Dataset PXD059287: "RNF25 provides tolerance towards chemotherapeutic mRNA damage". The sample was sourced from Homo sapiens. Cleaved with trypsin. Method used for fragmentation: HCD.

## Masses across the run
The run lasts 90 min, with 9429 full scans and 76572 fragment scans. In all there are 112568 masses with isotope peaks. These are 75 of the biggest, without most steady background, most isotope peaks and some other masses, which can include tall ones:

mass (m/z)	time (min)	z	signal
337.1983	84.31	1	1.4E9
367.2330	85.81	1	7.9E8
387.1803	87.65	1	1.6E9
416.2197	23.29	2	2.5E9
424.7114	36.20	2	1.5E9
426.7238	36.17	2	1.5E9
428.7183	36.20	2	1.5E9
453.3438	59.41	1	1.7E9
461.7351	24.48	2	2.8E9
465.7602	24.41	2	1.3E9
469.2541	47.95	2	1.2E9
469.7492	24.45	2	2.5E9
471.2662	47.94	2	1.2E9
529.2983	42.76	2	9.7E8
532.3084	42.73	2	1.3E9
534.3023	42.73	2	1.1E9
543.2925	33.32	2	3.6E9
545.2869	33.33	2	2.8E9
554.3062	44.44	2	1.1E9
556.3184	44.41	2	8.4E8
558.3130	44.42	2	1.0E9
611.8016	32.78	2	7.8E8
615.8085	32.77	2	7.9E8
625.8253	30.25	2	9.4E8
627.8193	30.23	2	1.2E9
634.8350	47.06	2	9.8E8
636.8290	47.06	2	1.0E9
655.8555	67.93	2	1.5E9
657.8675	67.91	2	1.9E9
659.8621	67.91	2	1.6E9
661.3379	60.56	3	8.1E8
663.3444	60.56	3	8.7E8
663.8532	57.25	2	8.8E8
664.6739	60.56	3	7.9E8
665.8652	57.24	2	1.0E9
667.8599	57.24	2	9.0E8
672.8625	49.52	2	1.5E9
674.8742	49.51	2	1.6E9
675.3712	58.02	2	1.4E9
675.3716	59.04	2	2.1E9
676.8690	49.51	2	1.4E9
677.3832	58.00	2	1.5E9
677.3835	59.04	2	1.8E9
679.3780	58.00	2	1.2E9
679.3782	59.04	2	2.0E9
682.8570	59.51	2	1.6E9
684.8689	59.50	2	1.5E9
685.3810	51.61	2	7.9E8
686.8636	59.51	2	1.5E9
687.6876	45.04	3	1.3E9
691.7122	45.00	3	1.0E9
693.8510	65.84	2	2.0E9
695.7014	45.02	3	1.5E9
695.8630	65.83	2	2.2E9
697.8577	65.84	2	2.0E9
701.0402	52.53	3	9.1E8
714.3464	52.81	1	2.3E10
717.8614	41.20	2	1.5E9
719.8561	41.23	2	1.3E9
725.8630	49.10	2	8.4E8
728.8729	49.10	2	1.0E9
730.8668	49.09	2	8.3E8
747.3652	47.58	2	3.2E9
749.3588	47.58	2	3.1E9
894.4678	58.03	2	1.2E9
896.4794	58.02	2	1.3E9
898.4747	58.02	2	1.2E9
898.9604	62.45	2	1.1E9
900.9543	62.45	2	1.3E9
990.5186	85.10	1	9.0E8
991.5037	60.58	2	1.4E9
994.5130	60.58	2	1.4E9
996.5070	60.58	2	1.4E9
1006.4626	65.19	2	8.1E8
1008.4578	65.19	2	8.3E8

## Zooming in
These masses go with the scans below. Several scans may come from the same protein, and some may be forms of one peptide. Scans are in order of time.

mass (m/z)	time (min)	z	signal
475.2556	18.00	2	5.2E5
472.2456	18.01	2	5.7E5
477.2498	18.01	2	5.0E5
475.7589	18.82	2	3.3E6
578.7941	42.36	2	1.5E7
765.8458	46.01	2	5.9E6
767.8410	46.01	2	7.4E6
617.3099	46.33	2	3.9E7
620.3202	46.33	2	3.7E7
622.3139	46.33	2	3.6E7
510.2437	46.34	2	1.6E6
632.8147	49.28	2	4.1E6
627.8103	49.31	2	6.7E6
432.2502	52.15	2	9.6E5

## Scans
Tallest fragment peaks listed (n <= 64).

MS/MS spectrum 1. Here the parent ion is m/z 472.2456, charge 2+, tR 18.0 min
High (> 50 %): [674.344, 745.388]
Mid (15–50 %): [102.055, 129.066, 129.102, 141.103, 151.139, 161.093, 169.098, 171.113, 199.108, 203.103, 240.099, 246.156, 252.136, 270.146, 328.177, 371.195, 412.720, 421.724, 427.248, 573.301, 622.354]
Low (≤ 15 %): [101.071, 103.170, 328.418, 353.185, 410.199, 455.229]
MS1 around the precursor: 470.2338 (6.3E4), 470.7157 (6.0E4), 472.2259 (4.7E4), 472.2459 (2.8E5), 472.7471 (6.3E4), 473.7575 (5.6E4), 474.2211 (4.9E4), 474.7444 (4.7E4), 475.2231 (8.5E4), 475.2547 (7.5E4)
Ion assignments: 246.156 is y2 | 573.301 is y5 | 674.344 is y6 | 745.388 is y7 | 421.724 is y8++ | 199.108 is b2 | 270.146 is b3 | 371.195 is b4 | 455.229 is y4-NH3 | 412.720 is y8-H2O++ | 252.136 is b3-H2O | 353.185 is b4-H2O | 171.113 is a2 | 141.103 is internal-PA-CO | 169.098 is internal-PA | 203.103 is internal-TT | 102.055 is immonium E
Best match: TPATTPEAR
Reliability: firm
Source protein: THO complex subunit 2 (THOC2, Q8NI27)

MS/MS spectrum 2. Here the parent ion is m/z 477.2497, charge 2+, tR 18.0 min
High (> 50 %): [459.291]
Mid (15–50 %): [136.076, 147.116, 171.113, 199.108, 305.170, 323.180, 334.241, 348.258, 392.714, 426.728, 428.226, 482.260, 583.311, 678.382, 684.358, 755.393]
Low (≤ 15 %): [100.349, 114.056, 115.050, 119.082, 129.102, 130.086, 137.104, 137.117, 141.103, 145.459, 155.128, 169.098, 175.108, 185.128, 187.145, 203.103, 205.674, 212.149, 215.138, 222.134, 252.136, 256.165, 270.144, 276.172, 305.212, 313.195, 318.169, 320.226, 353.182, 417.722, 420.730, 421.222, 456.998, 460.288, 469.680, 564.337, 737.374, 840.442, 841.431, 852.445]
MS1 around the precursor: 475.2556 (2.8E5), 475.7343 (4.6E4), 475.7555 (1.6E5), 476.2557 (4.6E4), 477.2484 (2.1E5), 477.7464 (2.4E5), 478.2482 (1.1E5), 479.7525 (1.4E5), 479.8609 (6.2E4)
Relative to scan 1, the neutral mass is about 10.01 Da heavier. Shared peaks include scan 1's b2 and b3. Moved by the same mass, divided by the ion's charge: scan 1's y2 to 256.165, y5 to 583.311, y6 to 684.358, y7 to 755.393, y8++ to 426.728.
Ion assignments: 185.128 is y1 | 256.165 is y2 | 482.260 is y4 | 583.311 is y5 | 684.358 is y6 | 755.393 is y7 | 852.445 is y8 | 426.728 is y8++ | 199.108 is b2 | 270.144 is b3 | 417.722 is y8-H2O++ | 252.136 is b3-H2O | 353.182 is b4-H2O | 171.113 is a2
Best match: TPATTPEAR[Label:13C(6)15N(4)]
Reliability: firm
Source protein: THO complex subunit 2 (THOC2, Q8NI27)

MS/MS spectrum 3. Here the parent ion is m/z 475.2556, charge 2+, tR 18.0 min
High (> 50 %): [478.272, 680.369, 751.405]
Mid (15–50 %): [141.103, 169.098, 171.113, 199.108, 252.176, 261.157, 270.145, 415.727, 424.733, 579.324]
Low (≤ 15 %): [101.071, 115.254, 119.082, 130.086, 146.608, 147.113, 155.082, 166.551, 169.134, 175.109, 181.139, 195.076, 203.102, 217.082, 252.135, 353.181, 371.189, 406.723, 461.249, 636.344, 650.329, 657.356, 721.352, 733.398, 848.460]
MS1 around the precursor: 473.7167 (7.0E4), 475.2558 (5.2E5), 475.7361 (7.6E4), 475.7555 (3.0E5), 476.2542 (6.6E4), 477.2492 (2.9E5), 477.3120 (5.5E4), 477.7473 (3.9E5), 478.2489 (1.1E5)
Relative to scan 1, this peptide measures about 6.02 Da heavier. The peaks in common include scan 1's b2, b3 and b4. Moved by the same mass, divided by the ion's charge: that scan's y2 to 252.176, y5 to 579.324, y6 to 680.369, y7 to 751.405, y8++ to 424.733.
Ion assignments: 181.139 is y1 | 252.176 is y2 | 478.272 is y4 | 579.324 is y5 | 680.369 is y6 | 751.405 is y7 | 848.460 is y8 | 424.733 is y8++ | 199.108 is b2 | 270.145 is b3 | 371.189 is b4 | 461.249 is y4-NH3 | 733.398 is y7-H2O | 415.727 is y8-H2O++ | 252.135 is b3-H2O | 353.181 is b4-H2O | 171.113 is a2 | 141.103 is internal-PA-CO | 169.098 is internal-PA | 175.109 is internal-TT-CO | 203.102 is internal-TT
Best match: TPATTPEAR[Label:13C(6)]
Reliability: firm
Source protein: THO complex subunit 2 (THOC2, Q8NI27)

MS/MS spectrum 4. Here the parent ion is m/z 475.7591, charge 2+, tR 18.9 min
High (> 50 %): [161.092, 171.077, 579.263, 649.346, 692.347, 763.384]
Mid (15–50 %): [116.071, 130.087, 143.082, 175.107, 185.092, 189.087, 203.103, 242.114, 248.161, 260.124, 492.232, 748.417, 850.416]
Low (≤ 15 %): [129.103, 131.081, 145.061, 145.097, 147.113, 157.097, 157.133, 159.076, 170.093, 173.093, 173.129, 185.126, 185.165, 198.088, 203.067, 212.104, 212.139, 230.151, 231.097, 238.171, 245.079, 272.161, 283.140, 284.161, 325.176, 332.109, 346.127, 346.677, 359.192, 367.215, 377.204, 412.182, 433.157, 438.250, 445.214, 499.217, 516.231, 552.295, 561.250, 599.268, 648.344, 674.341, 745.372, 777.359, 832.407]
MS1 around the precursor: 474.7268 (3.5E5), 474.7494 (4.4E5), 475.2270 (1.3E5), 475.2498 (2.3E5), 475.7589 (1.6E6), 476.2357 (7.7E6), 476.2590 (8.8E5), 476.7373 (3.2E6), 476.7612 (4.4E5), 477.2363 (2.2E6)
Ion assignments: 238.171 is y2 | 367.215 is y3 | 438.250 is y4 | 552.295 is y5 | 649.346 is y6 | 325.176 is y6++ | 748.417 is y7 | 203.103 is b2 | 185.092 is b2-H2O | 284.161 is b3-H2O | 175.107 is a2
Best match: TTVPNAESK[Label:2H(4)]
Reliability: firm
Source protein: THO complex subunit 2 (THOC2, Q8NI27)

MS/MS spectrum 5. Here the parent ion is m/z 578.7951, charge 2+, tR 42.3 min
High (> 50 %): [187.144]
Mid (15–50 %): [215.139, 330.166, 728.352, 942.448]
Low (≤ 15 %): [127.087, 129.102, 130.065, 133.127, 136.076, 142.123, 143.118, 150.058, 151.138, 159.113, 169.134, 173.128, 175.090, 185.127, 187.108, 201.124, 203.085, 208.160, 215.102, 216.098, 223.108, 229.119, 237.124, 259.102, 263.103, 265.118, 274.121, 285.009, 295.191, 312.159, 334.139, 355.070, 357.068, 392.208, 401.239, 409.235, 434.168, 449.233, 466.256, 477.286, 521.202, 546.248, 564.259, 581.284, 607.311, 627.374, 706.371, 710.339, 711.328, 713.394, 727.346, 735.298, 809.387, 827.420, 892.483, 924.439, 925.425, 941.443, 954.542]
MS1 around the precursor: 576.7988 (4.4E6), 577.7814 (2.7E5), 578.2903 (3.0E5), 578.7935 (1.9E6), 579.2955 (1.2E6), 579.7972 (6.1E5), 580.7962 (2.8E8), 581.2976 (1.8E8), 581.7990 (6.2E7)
Ion assignments: 151.138 is y1 | 208.160 is y2 | 295.191 is y3 | 409.235 is y4 | 466.256 is y5 | 581.284 is y6 | 728.352 is y7 | 827.420 is y8 | 942.448 is y9 | 215.139 is b2 | 330.166 is b3 | 133.127 is y1-H2O | 392.208 is y4-NH3 | 449.233 is y5-NH3 | 564.259 is y6-NH3 | 710.339 is y7-H2O | 711.328 is y7-NH3 | 924.439 is y9-H2O | 925.425 is y9-NH3 | 312.159 is b3-H2O | 187.144 is a2 | 187.108 is internal-DV-CO | 201.124 is internal-ID-CO | 215.102 is internal-DV | 229.119 is internal-ID | 259.102 is internal-GNS | 263.103 is internal-FD | 434.168 is internal-FDGN
Best match: TIDVFDGNSGK[Label:2H(4)]
Reliability: firm
Source protein: DNA damage-binding protein 2 (DDB2, Q92466)

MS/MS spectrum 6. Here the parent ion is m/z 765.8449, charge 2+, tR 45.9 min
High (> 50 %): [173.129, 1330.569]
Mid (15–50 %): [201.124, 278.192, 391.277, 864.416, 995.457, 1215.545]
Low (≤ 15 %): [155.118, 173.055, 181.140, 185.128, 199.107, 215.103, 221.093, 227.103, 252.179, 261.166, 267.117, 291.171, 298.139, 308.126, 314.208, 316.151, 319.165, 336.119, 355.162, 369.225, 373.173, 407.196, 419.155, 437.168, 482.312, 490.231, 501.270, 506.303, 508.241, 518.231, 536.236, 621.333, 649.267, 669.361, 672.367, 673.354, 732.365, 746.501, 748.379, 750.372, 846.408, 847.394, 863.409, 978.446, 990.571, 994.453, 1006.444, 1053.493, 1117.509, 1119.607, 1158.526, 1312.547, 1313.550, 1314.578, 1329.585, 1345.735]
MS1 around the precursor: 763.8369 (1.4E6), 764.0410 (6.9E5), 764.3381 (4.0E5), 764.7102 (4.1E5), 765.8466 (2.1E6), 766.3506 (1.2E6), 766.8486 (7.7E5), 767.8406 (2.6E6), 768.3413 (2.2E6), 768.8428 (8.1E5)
Ion assignments: 181.140 is y1 | 278.192 is y2 | 391.277 is y3 | 506.303 is y4 | 621.333 is y5 | 750.372 is y6 | 864.416 is y7 | 995.457 is y8 | 1158.526 is y9 | 1215.545 is y10 | 1330.569 is y11 | 201.124 is b2 | 316.151 is b3 | 373.173 is b4 | 536.236 is b5 | 261.166 is y2-NH3 | 732.365 is y6-H2O | 846.408 is y7-H2O | 847.394 is y7-NH3 | 1312.547 is y11-H2O | 1313.550 is y11-NH3 | 298.139 is b3-H2O | 355.162 is b4-H2O | 518.231 is b5-H2O | 649.267 is b6-H2O | 173.129 is a2 | 508.241 is a5 | 173.055 is internal-DG | 215.103 is internal-VD | 221.093 is internal-GY | 336.119 is internal-DGY
Best match: TVDGYMNEDDLPR[Label:13C(6)]
Reliability: firm
Source protein: Cell division cycle-associated protein 7 (CDCA7, Q9BWT1)

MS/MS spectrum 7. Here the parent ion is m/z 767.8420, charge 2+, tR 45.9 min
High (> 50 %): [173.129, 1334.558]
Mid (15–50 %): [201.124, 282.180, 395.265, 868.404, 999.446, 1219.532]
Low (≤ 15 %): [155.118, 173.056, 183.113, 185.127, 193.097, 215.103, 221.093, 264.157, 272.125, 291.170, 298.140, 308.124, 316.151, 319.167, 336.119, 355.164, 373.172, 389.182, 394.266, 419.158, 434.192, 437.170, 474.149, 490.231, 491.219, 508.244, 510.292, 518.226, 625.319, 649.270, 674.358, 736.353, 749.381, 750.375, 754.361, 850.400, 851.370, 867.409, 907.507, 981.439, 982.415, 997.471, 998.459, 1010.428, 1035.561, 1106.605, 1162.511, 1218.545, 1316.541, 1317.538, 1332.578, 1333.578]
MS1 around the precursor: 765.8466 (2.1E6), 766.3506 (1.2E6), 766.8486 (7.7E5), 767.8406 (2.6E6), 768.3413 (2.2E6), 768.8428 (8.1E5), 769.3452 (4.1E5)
Compared with scan 6, this peptide measures about 3.99 Da heavier. The peaks in common include that scan's b2, b3 and b4. Moved by the same mass: scan 6's y1 to 185.127, y2 to 282.180, y3 to 395.265, y4 to 510.292, y5 to 625.319.
Ion assignments: 185.127 is y1 | 282.180 is y2 | 395.265 is y3 | 510.292 is y4 | 625.319 is y5 | 754.361 is y6 | 868.404 is y7 | 999.446 is y8 | 1162.511 is y9 | 1219.532 is y10 | 1334.558 is y11 | 201.124 is b2 | 316.151 is b3 | 373.172 is b4 | 736.353 is y6-H2O | 850.400 is y7-H2O | 851.370 is y7-NH3 | 981.439 is y8-H2O | 982.415 is y8-NH3 | 491.219 is y8-H2O++ | 1316.541 is y11-H2O | 1317.538 is y11-NH3 | 183.113 is b2-H2O | 298.140 is b3-H2O | 355.164 is b4-H2O | 518.226 is b5-H2O | 649.270 is b6-H2O | 173.129 is a2 | 173.056 is internal-DG | 193.097 is internal-GY-CO | 215.103 is internal-VD | 221.093 is internal-GY | 272.125 is internal-VDG | 336.119 is internal-DGY | 474.149 is internal-NEDD
Best match: TVDGYMNEDDLPR[Label:13C(6)15N(4)]
Reliability: firm
Source protein: Cell division cycle-associated protein 7 (CDCA7, Q9BWT1)

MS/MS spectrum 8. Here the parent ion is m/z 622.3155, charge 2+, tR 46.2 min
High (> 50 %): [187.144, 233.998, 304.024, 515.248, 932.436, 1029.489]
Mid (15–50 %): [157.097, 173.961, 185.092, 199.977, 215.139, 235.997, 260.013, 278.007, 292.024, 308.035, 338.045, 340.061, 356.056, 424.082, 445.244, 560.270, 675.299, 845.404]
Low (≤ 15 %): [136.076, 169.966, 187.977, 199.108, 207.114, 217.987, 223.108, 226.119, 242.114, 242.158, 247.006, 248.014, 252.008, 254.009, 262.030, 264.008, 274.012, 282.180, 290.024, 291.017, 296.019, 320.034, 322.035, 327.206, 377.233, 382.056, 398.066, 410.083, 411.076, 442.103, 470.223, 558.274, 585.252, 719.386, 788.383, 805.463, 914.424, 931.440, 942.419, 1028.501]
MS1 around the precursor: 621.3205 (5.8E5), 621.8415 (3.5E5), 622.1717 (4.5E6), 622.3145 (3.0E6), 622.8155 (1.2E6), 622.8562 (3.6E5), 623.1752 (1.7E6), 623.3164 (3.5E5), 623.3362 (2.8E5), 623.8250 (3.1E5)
Ion assignments: 282.180 is y2 | 445.244 is y3 | 560.270 is y4 | 675.299 is y5 | 788.383 is y6 | 845.404 is y7 | 932.436 is y8 | 1029.489 is y9 | 515.248 is y9++ | 215.139 is b2 | 914.424 is y8-H2O | 187.144 is a2 | 242.114 is internal-PSG | 470.223 is internal-PSGLD | 585.252 is internal-PSGLDD | 136.076 is immonium Y
Best match: TLPSGLDDYPR[Label:13C(6)15N(4)]
Reliability: firm
Source protein: Mannosyl-oligosaccharide glucosidase (MOGS, Q13724)

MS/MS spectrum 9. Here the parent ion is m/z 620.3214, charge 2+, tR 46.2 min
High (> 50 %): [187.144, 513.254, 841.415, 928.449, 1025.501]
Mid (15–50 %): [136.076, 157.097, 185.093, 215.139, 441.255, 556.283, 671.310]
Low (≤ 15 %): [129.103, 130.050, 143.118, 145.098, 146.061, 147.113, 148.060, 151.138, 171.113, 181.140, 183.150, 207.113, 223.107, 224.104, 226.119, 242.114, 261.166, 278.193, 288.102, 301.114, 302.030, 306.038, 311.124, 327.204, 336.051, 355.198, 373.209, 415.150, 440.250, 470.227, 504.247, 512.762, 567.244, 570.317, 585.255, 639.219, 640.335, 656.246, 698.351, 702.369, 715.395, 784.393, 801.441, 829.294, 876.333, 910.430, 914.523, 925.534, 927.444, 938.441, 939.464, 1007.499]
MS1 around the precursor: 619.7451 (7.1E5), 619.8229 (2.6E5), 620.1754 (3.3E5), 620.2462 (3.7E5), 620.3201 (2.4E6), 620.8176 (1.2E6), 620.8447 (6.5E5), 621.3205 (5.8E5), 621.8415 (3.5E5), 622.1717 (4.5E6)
Relative to scan 8, this peptide measures about 3.99 Da lighter. Shared peaks include that scan's b2. Shifted by that mass: scan 8's y2 to 278.193, y3 to 441.255, y4 to 556.283, y5 to 671.310, y6 to 784.393.
Ion assignments: 181.140 is y1 | 278.193 is y2 | 441.255 is y3 | 556.283 is y4 | 671.310 is y5 | 784.393 is y6 | 841.415 is y7 | 928.449 is y8 | 1025.501 is y9 | 513.254 is y9++ | 215.139 is b2 | 261.166 is y2-NH3 | 910.430 is y8-H2O | 1007.499 is y9-H2O | 504.247 is y9-H2O++ | 187.144 is a2 | 143.118 is internal-GL-CO | 157.097 is internal-PS-CO | 171.113 is internal-GL | 185.093 is internal-PS | 224.104 is internal-PSG-H2O | 242.114 is internal-PSG | 355.198 is internal-LPSG | 470.227 is internal-PSGLD | 585.255 is internal-PSGLDD | 136.076 is immonium Y
Best match: TLPSGLDDYPR[Label:13C(6)]
Reliability: firm
Source protein: Mannosyl-oligosaccharide glucosidase (MOGS, Q13724)

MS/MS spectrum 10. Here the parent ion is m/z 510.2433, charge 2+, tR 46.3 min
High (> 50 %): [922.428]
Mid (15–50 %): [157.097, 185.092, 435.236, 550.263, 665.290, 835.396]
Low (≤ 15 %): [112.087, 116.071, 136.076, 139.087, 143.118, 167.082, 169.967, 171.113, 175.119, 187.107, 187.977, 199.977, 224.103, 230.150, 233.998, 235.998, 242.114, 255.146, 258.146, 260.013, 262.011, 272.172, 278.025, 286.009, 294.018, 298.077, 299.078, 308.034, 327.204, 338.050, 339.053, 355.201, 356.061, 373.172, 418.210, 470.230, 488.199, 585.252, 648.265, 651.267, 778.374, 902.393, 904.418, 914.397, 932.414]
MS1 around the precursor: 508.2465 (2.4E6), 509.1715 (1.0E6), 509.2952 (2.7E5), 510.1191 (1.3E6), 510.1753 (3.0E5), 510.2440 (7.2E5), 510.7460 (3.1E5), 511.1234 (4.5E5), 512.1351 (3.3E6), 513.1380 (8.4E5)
Ion assignments: 175.119 is y1 | 272.172 is y2 | 435.236 is y3 | 550.263 is y4 | 665.290 is y5 | 778.374 is y6 | 835.396 is y7 | 922.428 is y8 | 185.092 is b2 | 242.114 is b3 | 355.201 is b4 | 470.230 is b5 | 585.252 is b6 | 255.146 is y2-NH3 | 418.210 is y3-NH3 | 648.265 is y5-NH3 | 904.418 is y8-H2O | 167.082 is b2-H2O | 224.103 is b3-H2O | 157.097 is a2 | 327.204 is a4 | 143.118 is internal-GL-CO | 171.113 is internal-GL | 258.146 is internal-SGL | 373.172 is internal-SGLD | 112.087 is immonium R-NH3 | 136.076 is immonium Y
Best match: PSGLDDYPR
Reliability: firm
Source protein: Mannosyl-oligosaccharide glucosidase (MOGS, Q13724)

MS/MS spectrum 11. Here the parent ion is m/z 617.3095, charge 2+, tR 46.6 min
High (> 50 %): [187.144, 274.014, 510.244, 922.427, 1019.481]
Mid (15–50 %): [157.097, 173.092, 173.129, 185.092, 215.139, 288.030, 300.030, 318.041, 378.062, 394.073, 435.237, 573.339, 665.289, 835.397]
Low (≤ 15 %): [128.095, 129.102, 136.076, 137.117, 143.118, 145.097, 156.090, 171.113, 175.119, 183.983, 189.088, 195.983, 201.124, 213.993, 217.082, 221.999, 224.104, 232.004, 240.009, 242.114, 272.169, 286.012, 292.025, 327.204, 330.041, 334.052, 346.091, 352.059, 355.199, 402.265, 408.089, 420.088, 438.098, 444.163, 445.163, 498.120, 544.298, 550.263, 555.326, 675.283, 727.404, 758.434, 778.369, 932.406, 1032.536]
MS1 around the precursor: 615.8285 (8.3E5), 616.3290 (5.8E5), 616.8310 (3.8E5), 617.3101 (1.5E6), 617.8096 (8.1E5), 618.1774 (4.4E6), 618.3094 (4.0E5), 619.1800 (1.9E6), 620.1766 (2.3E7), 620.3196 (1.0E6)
Against scan 9, this peptide measures about 6.02 Da lighter. Shared peaks include scan 9's b2. Shifted by that mass: that scan's y1 to 175.119, y2 to 272.169, y3 to 435.237, y4 to 550.263, y5 to 665.289.
Ion assignments: 175.119 is y1 | 272.169 is y2 | 435.237 is y3 | 550.263 is y4 | 665.289 is y5 | 778.369 is y6 | 835.397 is y7 | 922.427 is y8 | 1019.481 is y9 | 510.244 is y9++ | 215.139 is b2 | 187.144 is a2 | 143.118 is internal-GL-CO | 157.097 is internal-PS-CO | 171.113 is internal-GL | 185.092 is internal-PS | 224.104 is internal-PSG-H2O | 242.114 is internal-PSG | 355.199 is internal-LPSG | 136.076 is immonium Y
Best match: TLPSGLDDYPR
Reliability: firm
Source protein: Mannosyl-oligosaccharide glucosidase (MOGS, Q13724)

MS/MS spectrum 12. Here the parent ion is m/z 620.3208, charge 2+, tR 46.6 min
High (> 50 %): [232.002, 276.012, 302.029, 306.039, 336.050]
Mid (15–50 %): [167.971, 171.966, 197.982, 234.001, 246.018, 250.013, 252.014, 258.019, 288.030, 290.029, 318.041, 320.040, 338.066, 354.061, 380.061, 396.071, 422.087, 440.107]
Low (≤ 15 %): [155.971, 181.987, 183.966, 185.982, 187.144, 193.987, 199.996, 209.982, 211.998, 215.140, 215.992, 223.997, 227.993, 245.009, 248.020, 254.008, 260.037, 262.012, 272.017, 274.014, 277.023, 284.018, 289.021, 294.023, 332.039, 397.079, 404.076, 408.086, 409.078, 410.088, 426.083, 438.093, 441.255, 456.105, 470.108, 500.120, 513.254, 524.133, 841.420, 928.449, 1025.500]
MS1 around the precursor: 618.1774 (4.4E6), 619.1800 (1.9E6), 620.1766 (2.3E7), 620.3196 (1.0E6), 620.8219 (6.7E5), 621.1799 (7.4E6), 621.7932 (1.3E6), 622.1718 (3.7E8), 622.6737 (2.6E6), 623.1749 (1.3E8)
Ion assignments: 441.255 is y3 | 841.420 is y7 | 928.449 is y8 | 1025.500 is y9 | 513.254 is y9++ | 215.140 is b2 | 187.144 is a2
Best match: TLPSGLDDYPR[Label:13C(6)]
Reliability: speculative
Source protein: Mannosyl-oligosaccharide glucosidase (MOGS, Q13724), if the peptide is right

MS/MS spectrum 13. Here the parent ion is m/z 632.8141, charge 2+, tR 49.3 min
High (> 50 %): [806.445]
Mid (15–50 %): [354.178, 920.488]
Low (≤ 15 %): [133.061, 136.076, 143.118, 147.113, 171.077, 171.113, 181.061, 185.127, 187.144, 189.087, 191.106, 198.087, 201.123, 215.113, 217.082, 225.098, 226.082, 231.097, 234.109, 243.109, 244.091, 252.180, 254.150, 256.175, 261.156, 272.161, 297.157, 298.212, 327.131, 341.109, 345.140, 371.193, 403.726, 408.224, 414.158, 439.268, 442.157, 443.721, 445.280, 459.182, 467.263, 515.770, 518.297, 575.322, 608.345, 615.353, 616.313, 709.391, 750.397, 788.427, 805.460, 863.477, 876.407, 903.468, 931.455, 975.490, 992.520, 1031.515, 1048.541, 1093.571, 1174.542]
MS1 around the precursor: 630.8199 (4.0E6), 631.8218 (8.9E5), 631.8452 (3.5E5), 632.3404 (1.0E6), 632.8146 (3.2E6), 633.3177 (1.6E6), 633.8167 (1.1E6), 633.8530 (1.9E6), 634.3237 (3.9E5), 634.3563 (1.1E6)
Ion assignments: 185.127 is y1 | 298.212 is y2 | 445.280 is y3 | 608.345 is y4 | 709.391 is y5 | 806.445 is y6 | 403.726 is y6++ | 920.488 is y7 | 1048.541 is y8 | 217.082 is b2 | 345.140 is b3 | 459.182 is b4 | 788.427 is y6-H2O | 903.468 is y7-NH3 | 1031.515 is y8-NH3 | 515.770 is y8-H2O++ | 327.131 is b3-H2O | 442.157 is b4-NH3 | 189.087 is a2 | 215.113 is internal-QN-CO | 243.109 is internal-QN | 244.091 is internal-DQ | 136.076 is immonium Y
Best match: TDQNPTYFLR[Label:13C(6)15N(4)]
Reliability: firm
Source protein: 5'-nucleotidase domain-containing protein 3 (NT5DC3, Q86UY8)

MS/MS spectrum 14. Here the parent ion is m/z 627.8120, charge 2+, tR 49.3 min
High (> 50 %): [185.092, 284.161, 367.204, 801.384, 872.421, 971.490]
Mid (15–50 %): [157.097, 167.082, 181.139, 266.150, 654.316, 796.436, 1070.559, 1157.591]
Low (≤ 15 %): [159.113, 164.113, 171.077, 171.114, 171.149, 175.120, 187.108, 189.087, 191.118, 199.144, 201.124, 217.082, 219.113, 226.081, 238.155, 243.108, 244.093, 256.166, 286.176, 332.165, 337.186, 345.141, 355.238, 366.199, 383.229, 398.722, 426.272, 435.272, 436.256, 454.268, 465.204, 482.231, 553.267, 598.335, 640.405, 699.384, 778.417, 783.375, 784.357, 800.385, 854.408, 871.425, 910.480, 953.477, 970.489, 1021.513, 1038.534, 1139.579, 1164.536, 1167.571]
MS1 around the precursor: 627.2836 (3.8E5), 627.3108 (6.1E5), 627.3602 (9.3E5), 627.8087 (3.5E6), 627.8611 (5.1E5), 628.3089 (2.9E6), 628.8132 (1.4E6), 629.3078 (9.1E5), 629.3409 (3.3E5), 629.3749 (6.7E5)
Against scan 13, this peptide measures about 10.00 Da lighter. The peaks in common include scan 13's b2 and b3. Moved by the same mass: scan 13's y1 to 175.120, y3 to 435.272, y4 to 598.335, y5 to 699.384, y6 to 796.436.
Ion assignments: 175.120 is y1 | 435.272 is y3 | 598.335 is y4 | 699.384 is y5 | 796.436 is y6 | 398.722 is y6++ | 910.480 is y7 | 1038.534 is y8 | 217.082 is b2 | 345.141 is b3 | 1021.513 is y8-NH3 | 189.087 is a2
Best match: TDQNPTYFLR
Reliability: good
Source protein: 5'-nucleotidase domain-containing protein 3 (NT5DC3, Q86UY8)

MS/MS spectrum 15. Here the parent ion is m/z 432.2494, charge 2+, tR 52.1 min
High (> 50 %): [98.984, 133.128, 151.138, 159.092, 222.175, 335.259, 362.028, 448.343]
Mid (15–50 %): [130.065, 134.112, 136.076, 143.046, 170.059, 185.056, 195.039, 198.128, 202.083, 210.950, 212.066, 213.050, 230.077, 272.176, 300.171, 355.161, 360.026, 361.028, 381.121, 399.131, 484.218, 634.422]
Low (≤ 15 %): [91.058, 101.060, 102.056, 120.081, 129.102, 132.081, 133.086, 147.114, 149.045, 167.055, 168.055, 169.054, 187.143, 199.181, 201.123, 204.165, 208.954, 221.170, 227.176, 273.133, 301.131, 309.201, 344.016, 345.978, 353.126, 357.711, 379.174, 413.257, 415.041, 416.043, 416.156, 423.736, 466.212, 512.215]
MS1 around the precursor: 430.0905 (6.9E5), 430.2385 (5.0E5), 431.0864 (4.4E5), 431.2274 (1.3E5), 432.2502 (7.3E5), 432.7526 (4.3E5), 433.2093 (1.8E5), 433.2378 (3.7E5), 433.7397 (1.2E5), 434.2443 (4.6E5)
Ion assignments: 151.138 is y1 | 222.175 is y2 | 335.259 is y3 | 448.343 is y4 | 634.422 is y5 | 230.077 is b2 | 416.156 is b3 | 133.128 is y1-H2O | 134.112 is y1-NH3 | 204.165 is y2-H2O | 309.201 is y5-NH3++ | 212.066 is b2-H2O | 213.050 is b2-NH3 | 399.131 is b3-NH3 | 512.215 is b4-NH3 | 202.083 is a2 | 423.736 is precursor-NH3++ | 199.181 is internal-LL-CO | 227.176 is internal-LL | 272.176 is internal-WL-CO | 273.133 is internal-NW-CO | 300.171 is internal-WL | 301.131 is internal-NW | 413.257 is internal-WLL | 159.092 is immonium W
Best match: DNWLLAK[Label:2H(4)]
Reliability: firm
Source protein: THO complex subunit 2 (THOC2, Q8NI27)

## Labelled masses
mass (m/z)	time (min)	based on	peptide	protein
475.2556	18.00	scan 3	TPATTPEAR[Label:13C(6)]	THOC2
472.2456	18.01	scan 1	TPATTPEAR	THOC2
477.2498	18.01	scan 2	TPATTPEAR[Label:13C(6)15N(4)]	THOC2
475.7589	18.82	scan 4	TTVPNAESK[Label:2H(4)]	THOC2
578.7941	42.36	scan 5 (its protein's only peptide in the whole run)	TIDVFDGNSGK[Label:2H(4)]	DDB2 (rests on one peptide)
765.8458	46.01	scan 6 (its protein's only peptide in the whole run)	TVDGYMNEDDLPR[Label:13C(6)]	CDCA7 (rests on one peptide)
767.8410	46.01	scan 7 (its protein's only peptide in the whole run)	TVDGYMNEDDLPR[Label:13C(6)15N(4)]	CDCA7 (rests on one peptide)
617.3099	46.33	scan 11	TLPSGLDDYPR	MOGS
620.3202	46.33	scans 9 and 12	TLPSGLDDYPR[Label:13C(6)]	MOGS
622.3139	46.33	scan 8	TLPSGLDDYPR[Label:13C(6)15N(4)]	MOGS
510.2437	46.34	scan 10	PSGLDDYPR	MOGS
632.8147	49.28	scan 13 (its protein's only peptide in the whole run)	TDQNPTYFLR[Label:13C(6)15N(4)]	NT5DC3 (rests on one peptide)
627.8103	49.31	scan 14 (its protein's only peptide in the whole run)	TDQNPTYFLR	NT5DC3 (rests on one peptide)
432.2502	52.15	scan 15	DNWLLAK[Label:2H(4)]	THOC2

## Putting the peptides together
- Scans 1, 2, 3, 4 and 15: 3 peptides of THO complex subunit 2 (THOC2, Q8NI27). These scans cover residues 961-967, 1285-1293 and 1344-1352 of its 1593 residues.
- Scans 8, 9, 10 and 11: 2 peptides of Mannosyl-oligosaccharide glucosidase (MOGS, Q13724). These scans cover residues 577-587 of its 837 residues. Scan 12 may belong here too.